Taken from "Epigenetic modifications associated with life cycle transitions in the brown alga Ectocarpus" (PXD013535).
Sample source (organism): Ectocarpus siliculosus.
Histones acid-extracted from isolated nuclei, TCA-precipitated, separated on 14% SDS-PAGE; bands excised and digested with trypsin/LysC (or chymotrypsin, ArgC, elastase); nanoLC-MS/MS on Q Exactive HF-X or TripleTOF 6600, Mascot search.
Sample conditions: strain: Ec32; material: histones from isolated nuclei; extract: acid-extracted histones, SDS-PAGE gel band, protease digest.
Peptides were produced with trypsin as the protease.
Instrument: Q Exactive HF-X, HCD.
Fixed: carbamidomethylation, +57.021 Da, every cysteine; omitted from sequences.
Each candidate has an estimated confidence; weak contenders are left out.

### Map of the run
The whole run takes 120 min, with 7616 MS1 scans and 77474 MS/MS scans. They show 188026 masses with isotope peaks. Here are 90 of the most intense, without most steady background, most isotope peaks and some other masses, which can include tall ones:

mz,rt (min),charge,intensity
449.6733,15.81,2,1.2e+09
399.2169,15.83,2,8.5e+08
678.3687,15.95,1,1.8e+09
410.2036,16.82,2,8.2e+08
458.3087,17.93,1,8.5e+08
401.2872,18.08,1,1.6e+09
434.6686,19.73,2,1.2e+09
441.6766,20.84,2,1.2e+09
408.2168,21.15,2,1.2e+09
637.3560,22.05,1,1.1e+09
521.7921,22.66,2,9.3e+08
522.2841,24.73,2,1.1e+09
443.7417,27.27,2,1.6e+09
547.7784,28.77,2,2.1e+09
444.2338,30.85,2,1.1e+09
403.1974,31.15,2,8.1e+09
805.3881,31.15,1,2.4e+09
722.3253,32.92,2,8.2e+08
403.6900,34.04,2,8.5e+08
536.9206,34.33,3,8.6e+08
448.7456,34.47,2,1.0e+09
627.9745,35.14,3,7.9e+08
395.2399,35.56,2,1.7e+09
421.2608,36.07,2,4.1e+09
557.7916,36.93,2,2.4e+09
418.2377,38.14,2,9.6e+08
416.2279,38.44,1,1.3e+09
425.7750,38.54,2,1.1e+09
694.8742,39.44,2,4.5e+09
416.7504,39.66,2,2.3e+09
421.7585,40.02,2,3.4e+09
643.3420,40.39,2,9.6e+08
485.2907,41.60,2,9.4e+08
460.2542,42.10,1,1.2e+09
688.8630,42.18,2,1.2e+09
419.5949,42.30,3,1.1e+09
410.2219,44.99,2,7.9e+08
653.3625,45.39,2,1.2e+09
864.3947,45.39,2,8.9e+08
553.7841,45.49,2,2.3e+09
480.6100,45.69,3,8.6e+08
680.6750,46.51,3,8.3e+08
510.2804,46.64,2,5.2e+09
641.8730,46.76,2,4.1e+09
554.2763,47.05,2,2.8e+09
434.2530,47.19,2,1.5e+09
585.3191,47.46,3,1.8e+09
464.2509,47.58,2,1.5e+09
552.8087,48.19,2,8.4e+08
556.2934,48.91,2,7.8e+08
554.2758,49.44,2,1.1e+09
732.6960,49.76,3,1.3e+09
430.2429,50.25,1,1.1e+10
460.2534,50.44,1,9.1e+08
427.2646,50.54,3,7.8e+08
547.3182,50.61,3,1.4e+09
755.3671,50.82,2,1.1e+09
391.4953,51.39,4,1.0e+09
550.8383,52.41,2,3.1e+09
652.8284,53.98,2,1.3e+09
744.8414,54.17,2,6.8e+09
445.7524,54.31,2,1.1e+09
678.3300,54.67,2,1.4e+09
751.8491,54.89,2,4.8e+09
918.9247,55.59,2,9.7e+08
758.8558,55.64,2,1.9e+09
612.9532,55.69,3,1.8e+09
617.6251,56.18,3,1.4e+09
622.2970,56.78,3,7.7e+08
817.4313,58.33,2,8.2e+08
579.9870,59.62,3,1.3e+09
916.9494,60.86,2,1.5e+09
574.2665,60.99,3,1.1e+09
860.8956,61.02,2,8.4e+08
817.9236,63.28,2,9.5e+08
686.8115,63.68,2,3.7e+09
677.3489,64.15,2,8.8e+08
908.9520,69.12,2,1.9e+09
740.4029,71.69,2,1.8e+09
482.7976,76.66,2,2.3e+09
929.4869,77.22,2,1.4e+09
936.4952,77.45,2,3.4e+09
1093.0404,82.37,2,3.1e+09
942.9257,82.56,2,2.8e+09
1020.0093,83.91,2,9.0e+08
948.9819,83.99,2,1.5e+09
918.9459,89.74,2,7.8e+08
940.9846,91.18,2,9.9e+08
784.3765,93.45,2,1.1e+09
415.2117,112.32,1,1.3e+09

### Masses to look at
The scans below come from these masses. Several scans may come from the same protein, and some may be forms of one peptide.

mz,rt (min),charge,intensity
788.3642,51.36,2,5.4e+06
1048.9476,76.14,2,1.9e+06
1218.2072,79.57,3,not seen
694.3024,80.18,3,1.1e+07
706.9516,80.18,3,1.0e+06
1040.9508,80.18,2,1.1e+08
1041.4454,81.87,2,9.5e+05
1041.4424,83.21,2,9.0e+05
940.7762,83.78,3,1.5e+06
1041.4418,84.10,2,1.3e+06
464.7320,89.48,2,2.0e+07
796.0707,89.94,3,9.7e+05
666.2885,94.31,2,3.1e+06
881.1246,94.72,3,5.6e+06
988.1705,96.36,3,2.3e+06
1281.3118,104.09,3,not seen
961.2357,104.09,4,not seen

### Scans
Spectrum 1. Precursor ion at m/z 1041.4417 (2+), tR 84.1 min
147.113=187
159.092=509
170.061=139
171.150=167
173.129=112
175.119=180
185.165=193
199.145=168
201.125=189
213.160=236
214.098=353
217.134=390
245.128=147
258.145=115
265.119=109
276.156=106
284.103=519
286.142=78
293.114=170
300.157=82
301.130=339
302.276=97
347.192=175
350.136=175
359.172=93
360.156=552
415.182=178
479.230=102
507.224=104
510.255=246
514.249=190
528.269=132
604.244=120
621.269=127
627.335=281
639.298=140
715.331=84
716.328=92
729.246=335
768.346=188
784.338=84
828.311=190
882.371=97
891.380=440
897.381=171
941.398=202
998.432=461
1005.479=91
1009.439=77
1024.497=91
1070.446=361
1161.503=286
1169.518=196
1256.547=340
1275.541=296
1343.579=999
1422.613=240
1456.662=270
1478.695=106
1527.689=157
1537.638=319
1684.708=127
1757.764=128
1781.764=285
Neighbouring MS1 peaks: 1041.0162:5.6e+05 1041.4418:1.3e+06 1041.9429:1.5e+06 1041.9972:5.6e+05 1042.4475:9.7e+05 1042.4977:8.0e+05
Explained peaks: 147.113 (y1), 276.156 (y2), 347.192 (y3), 510.255 (y4), 639.298 (y5), 768.346 (y6), 897.381 (y7), 998.432 (y8), 1161.503 (y9), 1275.541 (y10), 1422.613 (y11), 1537.638 (y12), 1684.708 (y13), 1781.764 (y14), 891.380 (y14^2), 301.130 (b2), 258.145 (y2-H2O), 882.371 (y14-H2O^2), 284.103 (b2-NH3), 359.172 (internal-NPF), 360.156 (internal-PFN[+0.9840]), 507.224 (internal-PFN[+0.9840]F), 621.269 (internal-PFN[+0.9840]FN), 159.092 (Imm-W)
Matches:
#1 WNPFN[+0.9840]FNYTEEEYAEK (99%)
Source protein: Light harvesting complex protein (LHCP31, D7FUR2)

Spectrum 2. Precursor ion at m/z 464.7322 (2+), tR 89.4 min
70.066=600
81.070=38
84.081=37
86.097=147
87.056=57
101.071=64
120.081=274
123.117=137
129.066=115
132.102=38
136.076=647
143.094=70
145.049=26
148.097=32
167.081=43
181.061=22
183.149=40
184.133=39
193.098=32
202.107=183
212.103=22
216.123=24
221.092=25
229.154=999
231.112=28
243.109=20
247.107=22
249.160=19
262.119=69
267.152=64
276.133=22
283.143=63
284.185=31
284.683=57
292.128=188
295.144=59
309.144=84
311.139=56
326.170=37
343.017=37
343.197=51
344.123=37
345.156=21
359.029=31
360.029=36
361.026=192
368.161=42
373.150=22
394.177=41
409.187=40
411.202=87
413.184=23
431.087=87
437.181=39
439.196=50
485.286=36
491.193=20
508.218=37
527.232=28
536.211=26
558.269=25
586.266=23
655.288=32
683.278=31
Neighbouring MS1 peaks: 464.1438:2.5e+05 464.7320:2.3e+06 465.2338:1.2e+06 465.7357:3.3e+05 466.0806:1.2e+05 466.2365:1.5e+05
Explained peaks: 132.102 (y1), 229.154 (y2), 343.197 (y3), 129.066 (b2), 292.128 (b3), 439.196 (b4), 586.266 (b5), 326.170 (y3-NH3), 683.278 (b6-NH3), 101.071 (a2), 411.202 (a4), 558.269 (a5), 193.098 (internal-GY-CO), 212.103 (internal-NP), 221.092 (internal-GY), 262.119 (internal-FN), 283.143 (internal-YF-CO), 295.144 (internal-FF), 311.139 (internal-YF), 368.161 (internal-GYF), 409.187 (internal-FFN), 70.066 (Imm-P), 86.097 (Imm-L/I), 87.056 (Imm-N), 120.081 (Imm-F), 136.076 (Imm-Y)
Matches:
#1 AGYFFNPL (99%)
Source protein: Light harvesting complex protein (LHCP31, D7FUR2)

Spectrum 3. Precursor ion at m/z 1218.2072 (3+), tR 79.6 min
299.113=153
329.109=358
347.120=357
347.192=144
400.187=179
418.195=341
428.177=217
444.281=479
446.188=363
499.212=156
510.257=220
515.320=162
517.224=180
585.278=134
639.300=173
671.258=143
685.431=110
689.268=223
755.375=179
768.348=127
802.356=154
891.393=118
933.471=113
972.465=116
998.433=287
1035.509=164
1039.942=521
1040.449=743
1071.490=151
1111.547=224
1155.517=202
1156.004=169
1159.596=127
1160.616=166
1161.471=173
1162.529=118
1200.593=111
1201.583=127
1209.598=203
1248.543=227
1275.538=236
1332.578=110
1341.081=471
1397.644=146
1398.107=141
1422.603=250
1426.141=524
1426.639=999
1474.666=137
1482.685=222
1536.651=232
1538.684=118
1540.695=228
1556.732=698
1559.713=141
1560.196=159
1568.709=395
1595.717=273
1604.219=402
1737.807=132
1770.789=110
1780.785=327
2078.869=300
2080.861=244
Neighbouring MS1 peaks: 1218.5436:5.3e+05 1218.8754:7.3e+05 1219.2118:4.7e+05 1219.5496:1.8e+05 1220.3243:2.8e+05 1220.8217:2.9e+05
Compared with scan 1, the neutral mass is about 1570.73 Da heavier. Recurring here: that scan's y3, y4, y5, y6, y8, y10 and y11.
Explained peaks: 347.192 (y3), 510.257 (y4), 639.300 (y5), 768.348 (y6), 998.433 (y8), 1275.538 (y10), 1422.603 (y11), 1536.651 (y12), 1780.785 (y14), 1155.517 (y18^2), 1248.543 (y20^2), 1341.081 (y22^2), 1397.644 (y23^2), 1426.141 (y24^2), 1482.685 (y25^2), 1568.709 (y27^2), 1604.219 (y28^2), 347.120 (b4), 446.188 (b5), 517.224 (b6), 689.268 (b8), 802.356 (b9), 972.465 (b11), 1556.732 (b17), 2078.869 (y16-H2O), 1039.942 (y16-H2O^2), 1040.449 (y16-NH3^2), 1332.578 (y22-NH3^2), 1559.713 (y27-H2O^2), 1560.196 (y27-NH3^2), 1595.717 (y28-NH3^2), 329.109 (b4-H2O), 428.177 (b5-H2O), 499.212 (b6-H2O), 671.258 (b8-H2O), 418.195 (a5), 1426.639 (y24^2 M+1)
Matches:
#1 SDSGVAGDIGLGQGEGRW[+15.9949]NPFNFNYTEEEYAEK (70%)
Source protein: Light harvesting complex protein (LHCP31, D7FUR2), if the peptide is right

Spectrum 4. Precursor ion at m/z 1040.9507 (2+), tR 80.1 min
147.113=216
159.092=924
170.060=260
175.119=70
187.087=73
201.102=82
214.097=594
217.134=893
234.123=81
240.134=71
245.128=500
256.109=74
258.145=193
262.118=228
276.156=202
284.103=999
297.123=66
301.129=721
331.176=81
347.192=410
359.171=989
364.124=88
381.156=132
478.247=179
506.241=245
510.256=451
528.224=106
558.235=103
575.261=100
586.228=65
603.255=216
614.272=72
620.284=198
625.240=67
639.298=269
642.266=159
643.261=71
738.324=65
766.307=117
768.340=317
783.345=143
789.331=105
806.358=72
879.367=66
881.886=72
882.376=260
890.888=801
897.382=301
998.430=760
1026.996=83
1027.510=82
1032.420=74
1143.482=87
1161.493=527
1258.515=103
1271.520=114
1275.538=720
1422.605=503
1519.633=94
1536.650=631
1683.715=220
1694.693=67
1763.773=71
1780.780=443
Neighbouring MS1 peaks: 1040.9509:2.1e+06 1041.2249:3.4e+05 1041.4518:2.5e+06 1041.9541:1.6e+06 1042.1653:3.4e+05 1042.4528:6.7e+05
Against scan 1, the neutral mass is about 0.98 Da lighter. The peaks in common include that scan's y4, y5, y6, y7, y8, y9, y10 and y11. Shifted by that mass, divided by the ion's charge: scan 1's y12 to 1536.650, y13 to 1683.715, y14 to 1780.780, y14^2 to 890.888.
Explained peaks: 147.113 (y1), 276.156 (y2), 347.192 (y3), 510.256 (y4), 639.298 (y5), 768.340 (y6), 897.382 (y7), 998.430 (y8), 1161.493 (y9), 1275.538 (y10), 1422.605 (y11), 1536.650 (y12), 1683.715 (y13), 1780.780 (y14), 890.888 (y14^2), 301.129 (b2), 806.358 (b6), 258.145 (y2-H2O), 879.367 (y7-H2O), 1143.482 (y9-H2O), 1258.515 (y10-NH3), 1519.633 (y12-NH3), 881.886 (y14-H2O^2), 882.376 (y14-NH3^2), 284.103 (b2-NH3), 381.156 (b3-NH3), 528.224 (b4-NH3), 642.266 (b5-NH3), 789.331 (b6-NH3), 217.134 (internal-PF-CO), 234.123 (internal-FN-CO), 245.128 (internal-PF), 262.118 (internal-FN), 359.171 (internal-NPF), 506.241 (internal-PFNF), 620.284 (internal-PFNFN), 783.345 (internal-PFNFNY), 159.092 (Imm-W)
Matches:
#1 WNPFNFNYTEEEYAEK (99%)
Source protein: Light harvesting complex protein (LHCP31, D7FUR2)

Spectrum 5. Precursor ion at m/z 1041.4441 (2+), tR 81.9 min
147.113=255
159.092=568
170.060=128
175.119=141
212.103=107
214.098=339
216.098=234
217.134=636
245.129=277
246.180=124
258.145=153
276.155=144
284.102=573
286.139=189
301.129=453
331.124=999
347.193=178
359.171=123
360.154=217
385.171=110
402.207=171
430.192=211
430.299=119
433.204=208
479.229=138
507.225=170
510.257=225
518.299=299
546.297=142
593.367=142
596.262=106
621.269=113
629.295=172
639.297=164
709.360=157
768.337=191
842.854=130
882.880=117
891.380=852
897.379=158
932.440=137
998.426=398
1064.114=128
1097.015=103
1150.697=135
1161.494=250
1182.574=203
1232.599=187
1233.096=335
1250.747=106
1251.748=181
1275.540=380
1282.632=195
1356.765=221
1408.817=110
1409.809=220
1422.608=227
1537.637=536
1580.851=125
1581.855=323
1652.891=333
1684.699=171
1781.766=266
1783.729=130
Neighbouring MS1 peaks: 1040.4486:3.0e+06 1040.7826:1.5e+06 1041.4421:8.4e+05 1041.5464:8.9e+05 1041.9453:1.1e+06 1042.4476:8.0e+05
The same precursor as scan 1, but 2 min earlier. The peaks in common include that scan's y8, y9, y10, y11, y12, y13, y14 and y14^2.
Explained peaks: 147.113 (y1), 276.155 (y2), 347.193 (y3), 510.257 (y4), 639.297 (y5), 768.337 (y6), 897.379 (y7), 998.426 (y8), 1161.494 (y9), 1275.540 (y10), 1422.608 (y11), 1537.637 (y12), 1684.699 (y13), 842.854 (y13^2), 1781.766 (y14), 891.380 (y14^2), 301.129 (b2), 258.145 (y2-H2O), 284.102 (b2-NH3), 212.103 (internal-NP), 217.134 (internal-PF-CO), 245.129 (internal-PF), 359.171 (internal-NPF), 360.154 (internal-PFN[+0.9840]), 507.225 (internal-PFN[+0.9840]F), 621.269 (internal-PFN[+0.9840]FN), 159.092 (Imm-W)
Matches:
#1 WNPFN[+0.9840]FNYTEEEYAEK (99%)
Source protein: Light harvesting complex protein (LHCP31, D7FUR2)

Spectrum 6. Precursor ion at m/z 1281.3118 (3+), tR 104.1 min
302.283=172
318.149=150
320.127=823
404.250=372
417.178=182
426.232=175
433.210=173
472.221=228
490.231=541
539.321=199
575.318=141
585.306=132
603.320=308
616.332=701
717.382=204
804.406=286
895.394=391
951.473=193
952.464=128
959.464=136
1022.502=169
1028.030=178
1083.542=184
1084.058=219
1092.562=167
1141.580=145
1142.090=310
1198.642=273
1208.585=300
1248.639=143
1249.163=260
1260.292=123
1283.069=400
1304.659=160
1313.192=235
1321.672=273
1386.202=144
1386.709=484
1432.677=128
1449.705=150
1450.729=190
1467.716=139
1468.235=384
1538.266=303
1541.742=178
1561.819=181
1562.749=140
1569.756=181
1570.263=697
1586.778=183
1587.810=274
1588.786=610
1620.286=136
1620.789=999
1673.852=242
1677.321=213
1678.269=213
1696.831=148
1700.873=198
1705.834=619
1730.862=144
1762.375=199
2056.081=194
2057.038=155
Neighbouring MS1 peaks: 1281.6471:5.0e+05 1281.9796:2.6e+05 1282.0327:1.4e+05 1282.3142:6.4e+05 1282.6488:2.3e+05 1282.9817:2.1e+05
Explained peaks: 404.250 (y4), 616.332 (y6), 717.382 (y7), 804.406 (y8), 951.473 (y9), 1022.502 (y10), 1208.585 (y12), 1321.672 (y13), 1449.705 (y14), 1586.778 (y15), 1028.030 (y20^2), 1141.580 (y22^2), 1248.639 (y24^2), 1386.202 (y26^2), 1569.756 (y29^2), 1620.286 (y30^2), 320.127 (b3), 433.210 (b4), 490.231 (b5), 603.320 (b6), 1304.659 (y13-NH3), 1432.677 (y14-NH3), 1083.542 (y21-NH3^2), 1696.831 (y32-NH3^2), 426.232 (b5-CH4SO), 472.221 (b5-H2O), 539.321 (b6-CH4SO), 585.306 (b6-H2O), 575.318 (a6), 318.149 (internal-M[+15.9949]IG), 1142.090 (y22^2 M+1)
Matches:
#1 TAM[+15.9949]IGITGM[+15.9949]YFQTLVQGQGILHQLGEAFSTPDSVAK (99%)
Source protein: Light harvesting complex protein (LHCP31, D7FUR2)

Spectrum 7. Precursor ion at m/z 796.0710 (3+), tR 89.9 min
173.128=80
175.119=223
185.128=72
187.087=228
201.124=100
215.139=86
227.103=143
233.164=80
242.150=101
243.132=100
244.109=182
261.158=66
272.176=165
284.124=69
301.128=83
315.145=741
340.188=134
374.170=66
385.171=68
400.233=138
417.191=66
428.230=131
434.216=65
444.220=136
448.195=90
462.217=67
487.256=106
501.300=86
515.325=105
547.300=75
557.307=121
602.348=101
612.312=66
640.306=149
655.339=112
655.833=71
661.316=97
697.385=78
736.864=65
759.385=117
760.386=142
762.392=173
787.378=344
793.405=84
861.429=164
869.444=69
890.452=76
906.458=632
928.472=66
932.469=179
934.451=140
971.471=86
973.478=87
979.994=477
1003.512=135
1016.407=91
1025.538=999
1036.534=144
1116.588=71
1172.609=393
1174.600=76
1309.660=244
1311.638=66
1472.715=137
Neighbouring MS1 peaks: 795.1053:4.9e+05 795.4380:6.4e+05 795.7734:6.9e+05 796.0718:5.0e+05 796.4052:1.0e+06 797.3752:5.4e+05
Explained peaks: 175.119 (y1), 444.220 (y4), 557.307 (y5), 928.472 (y9), 1025.538 (y10), 1172.609 (y11), 1309.660 (y12), 655.339 (y12^2), 1472.715 (y13), 736.864 (y13^2), 793.405 (y14^2), 906.458 (y16^2), 979.994 (y17^2), 1036.534 (y18^2), 315.145 (b3), 428.230 (b4), 971.471 (y17-NH3^2), 400.233 (a4), 173.128 (internal-TV-CO), 201.124 (internal-TV), 215.139 (internal-EI-CO), 227.103 (internal-PE), 233.164 (internal-IF-CO), 243.132 (internal-EI), 244.109 (internal-GW), 261.158 (internal-IF), 301.128 (internal-YH), 340.188 (internal-PEI), 374.170 (internal-FPE), 448.195 (internal-YHF), 487.256 (internal-IFPE), 640.306 (internal-PEIYH), 787.378 (internal-PEIYHF)
Matches:
#1 AGWIFPEIYHFPGNTVLGPDR (99%)
Source protein: Light harvesting complex protein (LHCP31, D7FUR2)

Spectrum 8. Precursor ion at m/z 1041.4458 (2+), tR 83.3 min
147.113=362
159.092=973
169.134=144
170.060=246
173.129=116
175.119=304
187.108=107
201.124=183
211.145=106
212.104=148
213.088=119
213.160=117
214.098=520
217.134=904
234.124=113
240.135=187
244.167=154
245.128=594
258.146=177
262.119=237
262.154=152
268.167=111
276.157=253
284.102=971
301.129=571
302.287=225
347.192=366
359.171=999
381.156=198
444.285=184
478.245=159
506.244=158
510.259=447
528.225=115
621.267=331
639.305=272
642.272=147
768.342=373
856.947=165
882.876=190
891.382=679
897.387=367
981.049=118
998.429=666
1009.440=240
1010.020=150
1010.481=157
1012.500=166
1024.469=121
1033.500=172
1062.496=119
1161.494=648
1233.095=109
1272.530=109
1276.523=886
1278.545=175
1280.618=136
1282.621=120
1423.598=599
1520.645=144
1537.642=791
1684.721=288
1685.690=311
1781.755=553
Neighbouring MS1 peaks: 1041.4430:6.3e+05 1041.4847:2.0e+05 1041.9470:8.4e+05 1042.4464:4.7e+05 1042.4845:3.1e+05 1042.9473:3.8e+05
Same precursor as scan 5. A modification may sit on another residue here, which would move the fragments between the two sites. Recurring here: scan 5's y6, y7, y8, y9, y12, y13, y14 and y14^2.
Explained peaks: 147.113 (y1), 276.157 (y2), 347.192 (y3), 510.259 (y4), 639.305 (y5), 768.342 (y6), 897.387 (y7), 998.429 (y8), 1161.494 (y9), 1276.523 (y10), 1423.598 (y11), 1537.642 (y12), 1684.721 (y13), 1781.755 (y14), 891.382 (y14^2), 301.129 (b2), 258.146 (y2-H2O), 882.876 (y14-NH3^2), 284.102 (b2-NH3), 381.156 (b3-NH3), 528.225 (b4-NH3), 642.272 (b5-NH3), 212.104 (internal-NP), 217.134 (internal-PF-CO), 234.124 (internal-FN-CO), 245.128 (internal-PF), 262.119 (internal-FN), 359.171 (internal-NPF), 506.244 (internal-PFNF), 621.267 (internal-PFNFN[+0.9840]), 159.092 (Imm-W)
Matches:
#1 WNPFNFN[+0.9840]YTEEEYAEK (99%)
Source protein: Light harvesting complex protein (LHCP31, D7FUR2)

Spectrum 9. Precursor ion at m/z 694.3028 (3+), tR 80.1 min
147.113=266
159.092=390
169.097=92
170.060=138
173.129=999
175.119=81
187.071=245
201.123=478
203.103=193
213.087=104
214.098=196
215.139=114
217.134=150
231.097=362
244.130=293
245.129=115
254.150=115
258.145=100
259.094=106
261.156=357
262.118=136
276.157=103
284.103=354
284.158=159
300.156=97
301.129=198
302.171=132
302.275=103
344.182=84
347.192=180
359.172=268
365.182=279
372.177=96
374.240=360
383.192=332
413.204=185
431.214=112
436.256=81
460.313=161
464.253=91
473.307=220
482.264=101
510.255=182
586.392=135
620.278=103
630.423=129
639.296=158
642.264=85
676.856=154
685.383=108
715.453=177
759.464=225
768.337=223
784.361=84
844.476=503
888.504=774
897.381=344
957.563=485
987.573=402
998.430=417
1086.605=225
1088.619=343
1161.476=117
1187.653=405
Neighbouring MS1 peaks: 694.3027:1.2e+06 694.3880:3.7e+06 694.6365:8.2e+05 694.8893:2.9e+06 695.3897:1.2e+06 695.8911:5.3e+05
Same neutral mass as scan 4, at another charge and at about the same time. Shared peaks include that scan's y1, y2, y3, y4, y5, y6, y7 and y8.
Explained peaks: 147.113 (y1), 276.157 (y2), 347.192 (y3), 510.255 (y4), 639.296 (y5), 768.337 (y6), 897.381 (y7), 998.430 (y8), 301.129 (b2), 258.145 (y2-H2O), 284.103 (b2-NH3), 642.264 (b5-NH3), 359.172 (internal-NPF), 620.278 (internal-PFNFN), 159.092 (Imm-W)
Matches:
#1 WNPFNFNYTEEEYAEK (99%)
Source protein: Light harvesting complex protein (LHCP31, D7FUR2)

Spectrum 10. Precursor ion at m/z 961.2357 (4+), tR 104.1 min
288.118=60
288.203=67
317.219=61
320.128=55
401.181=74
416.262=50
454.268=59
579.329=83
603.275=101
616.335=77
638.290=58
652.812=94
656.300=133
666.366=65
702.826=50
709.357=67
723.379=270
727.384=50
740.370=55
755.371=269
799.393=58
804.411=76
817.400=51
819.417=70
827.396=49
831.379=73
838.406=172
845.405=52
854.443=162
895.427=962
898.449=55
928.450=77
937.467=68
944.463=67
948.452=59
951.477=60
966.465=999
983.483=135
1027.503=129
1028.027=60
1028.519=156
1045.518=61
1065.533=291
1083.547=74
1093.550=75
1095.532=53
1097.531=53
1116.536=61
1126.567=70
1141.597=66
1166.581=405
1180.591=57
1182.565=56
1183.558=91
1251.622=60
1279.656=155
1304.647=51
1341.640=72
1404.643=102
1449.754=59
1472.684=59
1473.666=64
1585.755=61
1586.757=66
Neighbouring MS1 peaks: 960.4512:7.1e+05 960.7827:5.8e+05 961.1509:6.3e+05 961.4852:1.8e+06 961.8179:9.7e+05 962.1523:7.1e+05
The same neutral mass as scan 6, in a different charge state and at about the same time. The peaks in common include scan 6's b3, y6, y8, y9, y20^2 and y22^2.
Explained peaks: 317.219 (y3), 616.335 (y6), 804.411 (y8), 951.477 (y9), 1028.027 (y20^2), 1141.597 (y22^2), 320.128 (b3), 1304.647 (y13-NH3), 1083.547 (y21-NH3^2)
Matches:
#1 TAM[+15.9949]IGITGM[+15.9949]YFQTLVQGQGILHQLGEAFSTPDSVAK (60%)
Source protein: Light harvesting complex protein (LHCP31, D7FUR2), if the peptide is right

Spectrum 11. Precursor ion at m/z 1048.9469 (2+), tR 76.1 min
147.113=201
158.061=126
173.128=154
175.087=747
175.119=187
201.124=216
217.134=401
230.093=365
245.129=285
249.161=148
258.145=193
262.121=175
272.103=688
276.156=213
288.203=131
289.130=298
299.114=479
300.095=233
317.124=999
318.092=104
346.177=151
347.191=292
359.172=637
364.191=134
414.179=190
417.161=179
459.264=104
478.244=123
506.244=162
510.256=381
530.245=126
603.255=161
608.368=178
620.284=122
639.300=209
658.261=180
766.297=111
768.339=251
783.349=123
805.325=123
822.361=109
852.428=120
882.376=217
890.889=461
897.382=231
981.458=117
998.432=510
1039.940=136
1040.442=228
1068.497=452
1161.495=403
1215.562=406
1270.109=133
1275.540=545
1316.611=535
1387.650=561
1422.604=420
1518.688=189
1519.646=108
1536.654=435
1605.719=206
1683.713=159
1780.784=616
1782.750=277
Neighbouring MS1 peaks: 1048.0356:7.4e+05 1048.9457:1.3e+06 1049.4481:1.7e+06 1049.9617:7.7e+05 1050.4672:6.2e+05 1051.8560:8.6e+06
Against scan 4, the neutral mass is about 15.99 Da heavier. Shared peaks include that scan's y8, y9, y10, y11, y12, y13, y14 and y14^2. Moved by the same mass: that scan's b2 to 317.124, b6 to 822.361.
Explained peaks: 147.113 (y1), 276.156 (y2), 347.191 (y3), 510.256 (y4), 639.300 (y5), 768.339 (y6), 897.382 (y7), 998.432 (y8), 1161.495 (y9), 1275.540 (y10), 1422.604 (y11), 1536.654 (y12), 1683.713 (y13), 1780.784 (y14), 890.889 (y14^2), 317.124 (b2), 414.179 (b3), 822.361 (b6), 258.145 (y2-H2O), 882.376 (y14-NH3^2), 299.114 (b2-H2O), 300.095 (b2-NH3), 658.261 (b5-NH3), 805.325 (b6-NH3), 175.087 (a1), 289.130 (a2), 1039.940 (prec-H2O^2), 1040.442 (prec-NH3^2), 217.134 (internal-PF-CO), 245.129 (internal-PF), 262.121 (internal-FN), 359.172 (internal-NPF), 506.244 (internal-PFNF), 620.284 (internal-PFNFN), 783.349 (internal-PFNFNY)
Matches:
#1 W[+15.9949]NPFNFNYTEEEYAEK (75%)
Source protein: Light harvesting complex protein (LHCP31, D7FUR2), if the peptide is right

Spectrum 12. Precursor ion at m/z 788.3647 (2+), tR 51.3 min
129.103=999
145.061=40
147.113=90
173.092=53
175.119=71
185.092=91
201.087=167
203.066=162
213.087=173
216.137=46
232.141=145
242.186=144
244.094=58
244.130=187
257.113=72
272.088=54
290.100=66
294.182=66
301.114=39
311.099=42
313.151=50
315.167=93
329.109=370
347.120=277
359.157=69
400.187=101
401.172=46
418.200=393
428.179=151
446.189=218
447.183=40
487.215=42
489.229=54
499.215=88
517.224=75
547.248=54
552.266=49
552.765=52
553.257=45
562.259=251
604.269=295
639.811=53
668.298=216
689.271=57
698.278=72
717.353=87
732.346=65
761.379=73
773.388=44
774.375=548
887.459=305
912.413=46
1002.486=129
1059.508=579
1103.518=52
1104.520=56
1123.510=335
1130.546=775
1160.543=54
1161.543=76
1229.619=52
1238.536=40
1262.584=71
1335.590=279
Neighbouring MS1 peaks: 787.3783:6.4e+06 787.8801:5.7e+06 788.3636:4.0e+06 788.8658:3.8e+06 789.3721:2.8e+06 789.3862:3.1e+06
Explained peaks: 175.119 (y1), 232.141 (y2), 547.248 (y5), 604.269 (y6), 717.353 (y7), 774.375 (y8), 887.459 (y9), 1002.486 (y10), 1059.508 (y11), 1130.546 (y12), 1229.619 (y13), 203.066 (b2), 290.100 (b3), 347.120 (b4), 446.189 (b5), 517.224 (b6), 689.271 (b8), 272.088 (b3-H2O), 329.109 (b4-H2O), 428.179 (b5-H2O), 499.215 (b6-H2O), 489.229 (a6), 145.061 (internal-SG), 244.094 (internal-AGD), 244.130 (internal-SGV), 315.167 (internal-SGVA), 359.157 (internal-DSGV)
Matches:
#1 SDSGVAGDIGLGQ[+0.9840]GEGR (99%)
Source protein: Light harvesting complex protein (LHCP31, D7FUR2)

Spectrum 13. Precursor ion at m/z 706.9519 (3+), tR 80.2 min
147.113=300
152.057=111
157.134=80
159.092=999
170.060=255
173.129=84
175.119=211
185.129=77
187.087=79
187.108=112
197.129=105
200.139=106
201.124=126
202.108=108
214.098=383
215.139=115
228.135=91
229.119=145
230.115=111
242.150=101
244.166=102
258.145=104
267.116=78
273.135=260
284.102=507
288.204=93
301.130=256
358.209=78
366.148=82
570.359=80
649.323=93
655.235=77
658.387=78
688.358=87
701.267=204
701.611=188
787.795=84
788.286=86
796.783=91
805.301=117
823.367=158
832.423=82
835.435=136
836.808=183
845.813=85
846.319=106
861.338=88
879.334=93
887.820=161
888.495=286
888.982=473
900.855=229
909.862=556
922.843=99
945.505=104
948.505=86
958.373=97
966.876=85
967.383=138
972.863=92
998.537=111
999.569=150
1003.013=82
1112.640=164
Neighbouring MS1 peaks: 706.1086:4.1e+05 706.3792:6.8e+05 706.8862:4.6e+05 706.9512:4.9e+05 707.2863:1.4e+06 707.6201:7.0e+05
Explained peaks: 147.113 (y1), 787.795 (y12^2), 861.338 (y13^2), 909.862 (y14^2), 966.876 (y15^2), 301.130 (b2), 258.145 (y2-H2O), 900.855 (y14-H2O^2), 958.373 (y15-NH3^2), 284.102 (b2-NH3), 273.135 (a2), 701.267 (prec-NH3^3), 159.092 (Imm-W), 967.383 (y15^2 M+1)
Matches:
#1 WNPFNFNYTEEEYAEK with a calcium ion in place of two protons (+37.947 Da); the site is not settled (40%)
Source protein: Light harvesting complex protein (LHCP31, D7FUR2), if the peptide is right

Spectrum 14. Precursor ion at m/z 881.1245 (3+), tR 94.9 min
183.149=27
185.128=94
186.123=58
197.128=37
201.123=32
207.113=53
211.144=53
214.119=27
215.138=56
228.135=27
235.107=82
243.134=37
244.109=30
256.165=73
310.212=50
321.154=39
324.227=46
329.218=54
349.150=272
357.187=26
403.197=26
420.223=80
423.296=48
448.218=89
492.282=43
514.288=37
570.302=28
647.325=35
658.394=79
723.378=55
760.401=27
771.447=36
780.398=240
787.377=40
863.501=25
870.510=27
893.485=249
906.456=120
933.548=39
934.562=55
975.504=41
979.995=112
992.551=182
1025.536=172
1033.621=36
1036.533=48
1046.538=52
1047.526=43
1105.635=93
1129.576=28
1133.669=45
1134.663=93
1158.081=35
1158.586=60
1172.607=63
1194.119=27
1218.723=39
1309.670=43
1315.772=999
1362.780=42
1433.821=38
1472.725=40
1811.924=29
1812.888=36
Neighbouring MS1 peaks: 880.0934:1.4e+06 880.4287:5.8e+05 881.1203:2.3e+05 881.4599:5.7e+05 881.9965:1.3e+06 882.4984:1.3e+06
Against scan 7, the neutral mass is about 255.16 Da heavier. The peaks in common include that scan's y10, y11, y12, y13, y16^2, y17^2 and y18^2. Moved by the same mass: that scan's b3 to 570.302 (b6 here).
Explained peaks: 1025.536 (y10), 1172.607 (y11), 1309.670 (y12), 1472.725 (y13), 1811.924 (y16), 906.456 (y16^2), 979.995 (y17^2), 1036.533 (y18^2), 1129.576 (y19^2), 1158.081 (y20^2), 185.128 (b2), 256.165 (b3), 570.302 (b6), 1158.586 (y20^2 M+1)
Matches:
#1 LAAAGWIFPEIYHFPGNTVLGPDR (90%)
Source protein: Light harvesting complex protein (LHCP31, D7FUR2)

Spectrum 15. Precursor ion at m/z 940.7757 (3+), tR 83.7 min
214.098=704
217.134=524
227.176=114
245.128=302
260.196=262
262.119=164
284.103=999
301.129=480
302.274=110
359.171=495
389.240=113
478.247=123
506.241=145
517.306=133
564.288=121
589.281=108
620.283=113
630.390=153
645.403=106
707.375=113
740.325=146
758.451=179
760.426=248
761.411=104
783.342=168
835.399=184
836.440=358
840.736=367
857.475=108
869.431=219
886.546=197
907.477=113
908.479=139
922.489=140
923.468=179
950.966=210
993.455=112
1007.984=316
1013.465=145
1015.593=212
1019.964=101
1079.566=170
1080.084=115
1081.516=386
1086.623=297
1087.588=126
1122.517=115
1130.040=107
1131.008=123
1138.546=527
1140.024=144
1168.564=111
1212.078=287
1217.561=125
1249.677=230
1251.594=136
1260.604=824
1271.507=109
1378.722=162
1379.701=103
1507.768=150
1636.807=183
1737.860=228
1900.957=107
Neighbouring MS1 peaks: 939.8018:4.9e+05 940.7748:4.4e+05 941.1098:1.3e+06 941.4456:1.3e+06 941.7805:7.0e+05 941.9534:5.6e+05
Compared with scan 4, the neutral mass is about 739.42 Da heavier. Shared peaks include that scan's b2. Shifted by that mass: scan 4's y1 to 886.546 (y7 here), y2 to 1015.593 (y8 here), y3 to 1086.623 (y9 here), y4 to 1249.677 (y10 here), y5 to 1378.722 (y11 here).
Explained peaks: 260.196 (y2), 389.240 (y3), 517.306 (y4), 630.390 (y5), 758.451 (y6), 886.546 (y7), 1015.593 (y8), 1086.623 (y9), 1249.677 (y10), 1378.722 (y11), 1507.768 (y12), 1636.807 (y13), 1737.860 (y14), 869.431 (y14^2), 950.966 (y15^2), 1007.984 (y16^2), 1081.516 (y17^2), 1138.546 (y18^2), 1212.078 (y19^2), 1260.604 (y20^2), 840.736 (y20^3), 301.129 (b2), 1130.040 (y18-NH3^2), 1251.594 (y20-H2O^2), 284.103 (b2-NH3), 217.134 (internal-PF-CO), 245.128 (internal-PF), 262.119 (internal-FN), 359.171 (internal-NPF), 506.241 (internal-PFNF), 620.283 (internal-PFNFN)
Matches:
#1 WNPFNFNYTEEEYAEKQLQEIK (99%)
Source protein: Light harvesting complex protein (LHCP31, D7FUR2)

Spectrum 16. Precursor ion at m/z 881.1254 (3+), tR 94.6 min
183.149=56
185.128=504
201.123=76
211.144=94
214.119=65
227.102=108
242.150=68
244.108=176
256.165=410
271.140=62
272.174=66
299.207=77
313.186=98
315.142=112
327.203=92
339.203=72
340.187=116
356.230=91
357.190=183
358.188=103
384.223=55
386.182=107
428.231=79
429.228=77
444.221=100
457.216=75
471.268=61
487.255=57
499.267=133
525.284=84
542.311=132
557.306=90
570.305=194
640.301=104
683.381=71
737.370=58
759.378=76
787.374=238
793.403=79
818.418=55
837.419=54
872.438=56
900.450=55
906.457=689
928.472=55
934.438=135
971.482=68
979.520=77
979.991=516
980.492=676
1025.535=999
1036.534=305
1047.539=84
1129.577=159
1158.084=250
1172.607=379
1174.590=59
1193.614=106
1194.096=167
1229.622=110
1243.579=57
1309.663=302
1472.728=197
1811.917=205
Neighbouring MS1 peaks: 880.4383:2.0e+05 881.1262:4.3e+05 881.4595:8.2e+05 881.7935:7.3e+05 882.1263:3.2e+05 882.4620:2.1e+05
The same precursor as scan 14 and at about the same time. Recurring here: that scan's y12, y13, y16, y16^2, y17^2, y18^2, y19^2 and y20^2.
Explained peaks: 444.221 (y4), 557.306 (y5), 1025.535 (y10), 1172.607 (y11), 1309.663 (y12), 1472.728 (y13), 793.403 (y14^2), 1811.917 (y16), 906.457 (y16^2), 979.991 (y17^2), 1036.534 (y18^2), 1129.577 (y19^2), 1158.084 (y20^2), 1193.614 (y21^2), 185.128 (b2), 256.165 (b3), 327.203 (b4), 384.223 (b5), 570.305 (b6), 683.381 (b7), 971.482 (y17-NH3^2), 299.207 (a4), 356.230 (a5), 542.311 (a6), 201.123 (internal-TV), 214.119 (internal-AAA), 227.102 (internal-PE), 244.108 (internal-GW), 271.140 (internal-AAAG), 315.142 (internal-AGW), 340.187 (internal-PEI), 357.190 (internal-GWI), 386.182 (internal-AAGW), 428.231 (internal-AGWI), 487.255 (internal-IFPE), 787.374 (internal-PEIYHF), 980.492 (y17^2 M+1)
Matches:
#1 LAAAGWIFPEIYHFPGNTVLGPDR (99%)
Source protein: Light harvesting complex protein (LHCP31, D7FUR2)

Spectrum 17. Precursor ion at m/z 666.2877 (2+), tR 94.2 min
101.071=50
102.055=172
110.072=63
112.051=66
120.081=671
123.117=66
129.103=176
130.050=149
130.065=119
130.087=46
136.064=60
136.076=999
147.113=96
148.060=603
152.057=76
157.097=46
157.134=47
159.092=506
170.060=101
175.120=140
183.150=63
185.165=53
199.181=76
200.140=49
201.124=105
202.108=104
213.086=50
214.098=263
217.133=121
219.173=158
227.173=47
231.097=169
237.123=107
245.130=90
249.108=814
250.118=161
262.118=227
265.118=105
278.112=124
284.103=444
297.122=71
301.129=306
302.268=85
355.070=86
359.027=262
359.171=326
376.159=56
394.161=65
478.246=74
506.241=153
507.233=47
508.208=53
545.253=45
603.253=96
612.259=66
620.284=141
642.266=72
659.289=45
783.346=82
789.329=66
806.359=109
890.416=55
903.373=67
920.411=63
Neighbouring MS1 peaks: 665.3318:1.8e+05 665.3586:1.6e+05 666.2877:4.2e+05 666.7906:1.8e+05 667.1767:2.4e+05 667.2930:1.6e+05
Against scan 9, the neutral mass is about 749.33 Da lighter. Shared peaks include that scan's b2. Shifted by that mass: scan 9's y7 to 148.060 (y1 here), y8 to 249.108 (y2 here).
Explained peaks: 148.060 (y1), 249.108 (y2), 301.129 (b2), 545.253 (b4), 659.289 (b5), 806.359 (b6), 920.411 (b7), 130.050 (y1-H2O), 231.097 (y2-H2O), 394.161 (y3-H2O), 508.208 (y4-H2O), 284.103 (b2-NH3), 642.266 (b5-NH3), 789.329 (b6-NH3), 903.373 (b7-NH3), 217.133 (internal-PF-CO), 237.123 (internal-YT-CO), 245.130 (internal-PF), 250.118 (internal-NY-CO), 262.118 (internal-FN), 265.118 (internal-YT), 278.112 (internal-NY), 359.171 (internal-NPF), 376.159 (internal-NFN), 506.241 (internal-PFNF), 620.284 (internal-PFNFN), 783.346 (internal-PFNFNY), 102.055 (Imm-E), 120.081 (Imm-F), 136.076 (Imm-Y), 159.092 (Imm-W)
Matches:
#1 WNPFNFNYTE (99%)
Source protein: Light harvesting complex protein (LHCP31, D7FUR2)

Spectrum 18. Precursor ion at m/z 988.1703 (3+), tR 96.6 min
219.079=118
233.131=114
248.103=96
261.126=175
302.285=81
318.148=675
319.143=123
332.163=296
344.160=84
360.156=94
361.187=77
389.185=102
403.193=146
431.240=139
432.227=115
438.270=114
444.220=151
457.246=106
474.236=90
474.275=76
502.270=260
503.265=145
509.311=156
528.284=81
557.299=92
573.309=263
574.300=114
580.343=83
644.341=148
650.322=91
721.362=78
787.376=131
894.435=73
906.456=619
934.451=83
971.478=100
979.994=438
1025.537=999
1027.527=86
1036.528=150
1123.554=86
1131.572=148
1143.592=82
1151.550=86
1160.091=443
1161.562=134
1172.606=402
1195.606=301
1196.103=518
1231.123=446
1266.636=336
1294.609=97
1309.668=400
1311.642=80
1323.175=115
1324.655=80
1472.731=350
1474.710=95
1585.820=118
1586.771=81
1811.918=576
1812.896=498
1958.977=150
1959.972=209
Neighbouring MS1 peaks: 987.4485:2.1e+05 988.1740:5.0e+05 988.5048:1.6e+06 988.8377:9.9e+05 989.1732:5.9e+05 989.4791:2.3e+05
Compared with scan 16, the neutral mass is about 321.13 Da heavier. Shared peaks include that scan's y10, y11, y12, y13, y16, y16^2, y17^2 and y18^2.
Explained peaks: 444.220 (y4), 557.299 (y5), 1025.537 (y10), 1172.606 (y11), 1309.668 (y12), 1472.731 (y13), 1585.820 (y14), 1811.918 (y16), 906.456 (y16^2), 1958.977 (y17), 979.994 (y17^2), 1036.528 (y18^2), 1131.572 (y19^2), 1160.091 (y20^2), 1195.606 (y21^2), 1231.123 (y22^2), 1266.636 (y23^2), 1323.175 (y24^2), 318.148 (b3), 431.240 (b4), 502.270 (b5), 573.309 (b6), 644.341 (b7), 971.478 (y17-NH3^2), 1027.527 (y18-H2O^2), 438.270 (b5-CH4SO), 509.311 (b6-CH4SO), 580.343 (b7-CH4SO), 474.275 (a5), 219.079 (internal-AM[+15.9949]), 233.131 (internal-M[+15.9949]L-CO), 248.103 (internal-GW[+3.9949]), 261.126 (internal-M[+15.9949]L), 332.163 (internal-AM[+15.9949]L), 361.187 (internal-GW[+3.9949]I), 432.227 (internal-AGW[+3.9949]I), 787.376 (internal-PEIYHF), 1196.103 (y21^2 M+1), 1959.972 (y17 M+1)
Matches:
#1 VAM[+15.9949]LAAAGW[+3.9949]IFPEIYHFPGNTVLGPDR (90%)
Source protein: Light harvesting complex protein (LHCP31, D7FUR2)

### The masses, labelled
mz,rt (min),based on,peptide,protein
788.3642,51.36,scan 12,SDSGVAGDIGLGQ[+0.9840]GEGR,LHCP31
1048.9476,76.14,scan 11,W[+15.9949]NPFNFNYTEEEYAEK (uncertain),"LHCP31, if the peptide is right"
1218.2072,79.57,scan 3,SDSGVAGDIGLGQGEGRW[+15.9949]NPFNFNYTEEEYAEK (uncertain),"LHCP31, if the peptide is right"
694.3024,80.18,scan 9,WNPFNFNYTEEEYAEK,LHCP31
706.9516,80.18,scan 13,"WNPFNFNYTEEEYAEK and a calcium ion in place of two protons (+37.947 Da), position not fixed by the fragments (only a guess)","LHCP31, if the peptide is right"
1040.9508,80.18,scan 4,WNPFNFNYTEEEYAEK,LHCP31
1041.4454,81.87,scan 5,WNPFN[+0.9840]FNYTEEEYAEK,LHCP31
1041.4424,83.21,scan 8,WNPFNFN[+0.9840]YTEEEYAEK,LHCP31
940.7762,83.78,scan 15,WNPFNFNYTEEEYAEKQLQEIK,LHCP31
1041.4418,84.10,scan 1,WNPFN[+0.9840]FNYTEEEYAEK,LHCP31
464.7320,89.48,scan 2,AGYFFNPL,LHCP31
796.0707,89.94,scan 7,AGWIFPEIYHFPGNTVLGPDR,LHCP31
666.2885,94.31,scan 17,WNPFNFNYTE,LHCP31
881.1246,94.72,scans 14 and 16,LAAAGWIFPEIYHFPGNTVLGPDR,LHCP31
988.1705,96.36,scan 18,VAM[+15.9949]LAAAGW[+3.9949]IFPEIYHFPGNTVLGPDR,LHCP31
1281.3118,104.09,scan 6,TAM[+15.9949]IGITGM[+15.9949]YFQTLVQGQGILHQLGEAFSTPDSVAK,LHCP31
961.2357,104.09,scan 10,TAM[+15.9949]IGITGM[+15.9949]YFQTLVQGQGILHQLGEAFSTPDSVAK (uncertain),"LHCP31, if the peptide is right"

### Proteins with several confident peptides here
- Scans 1, 2, 4, 5, 6, 7, 8, 9, 12, 14, 15, 16, 17 and 18: 9 peptides of Light harvesting complex protein (LHCP31, D7FUR2). These scans cover residues 106-132, 171-209 and 213-256 of its 256 residues. Scans 3, 10, 11 and 13 may belong here too.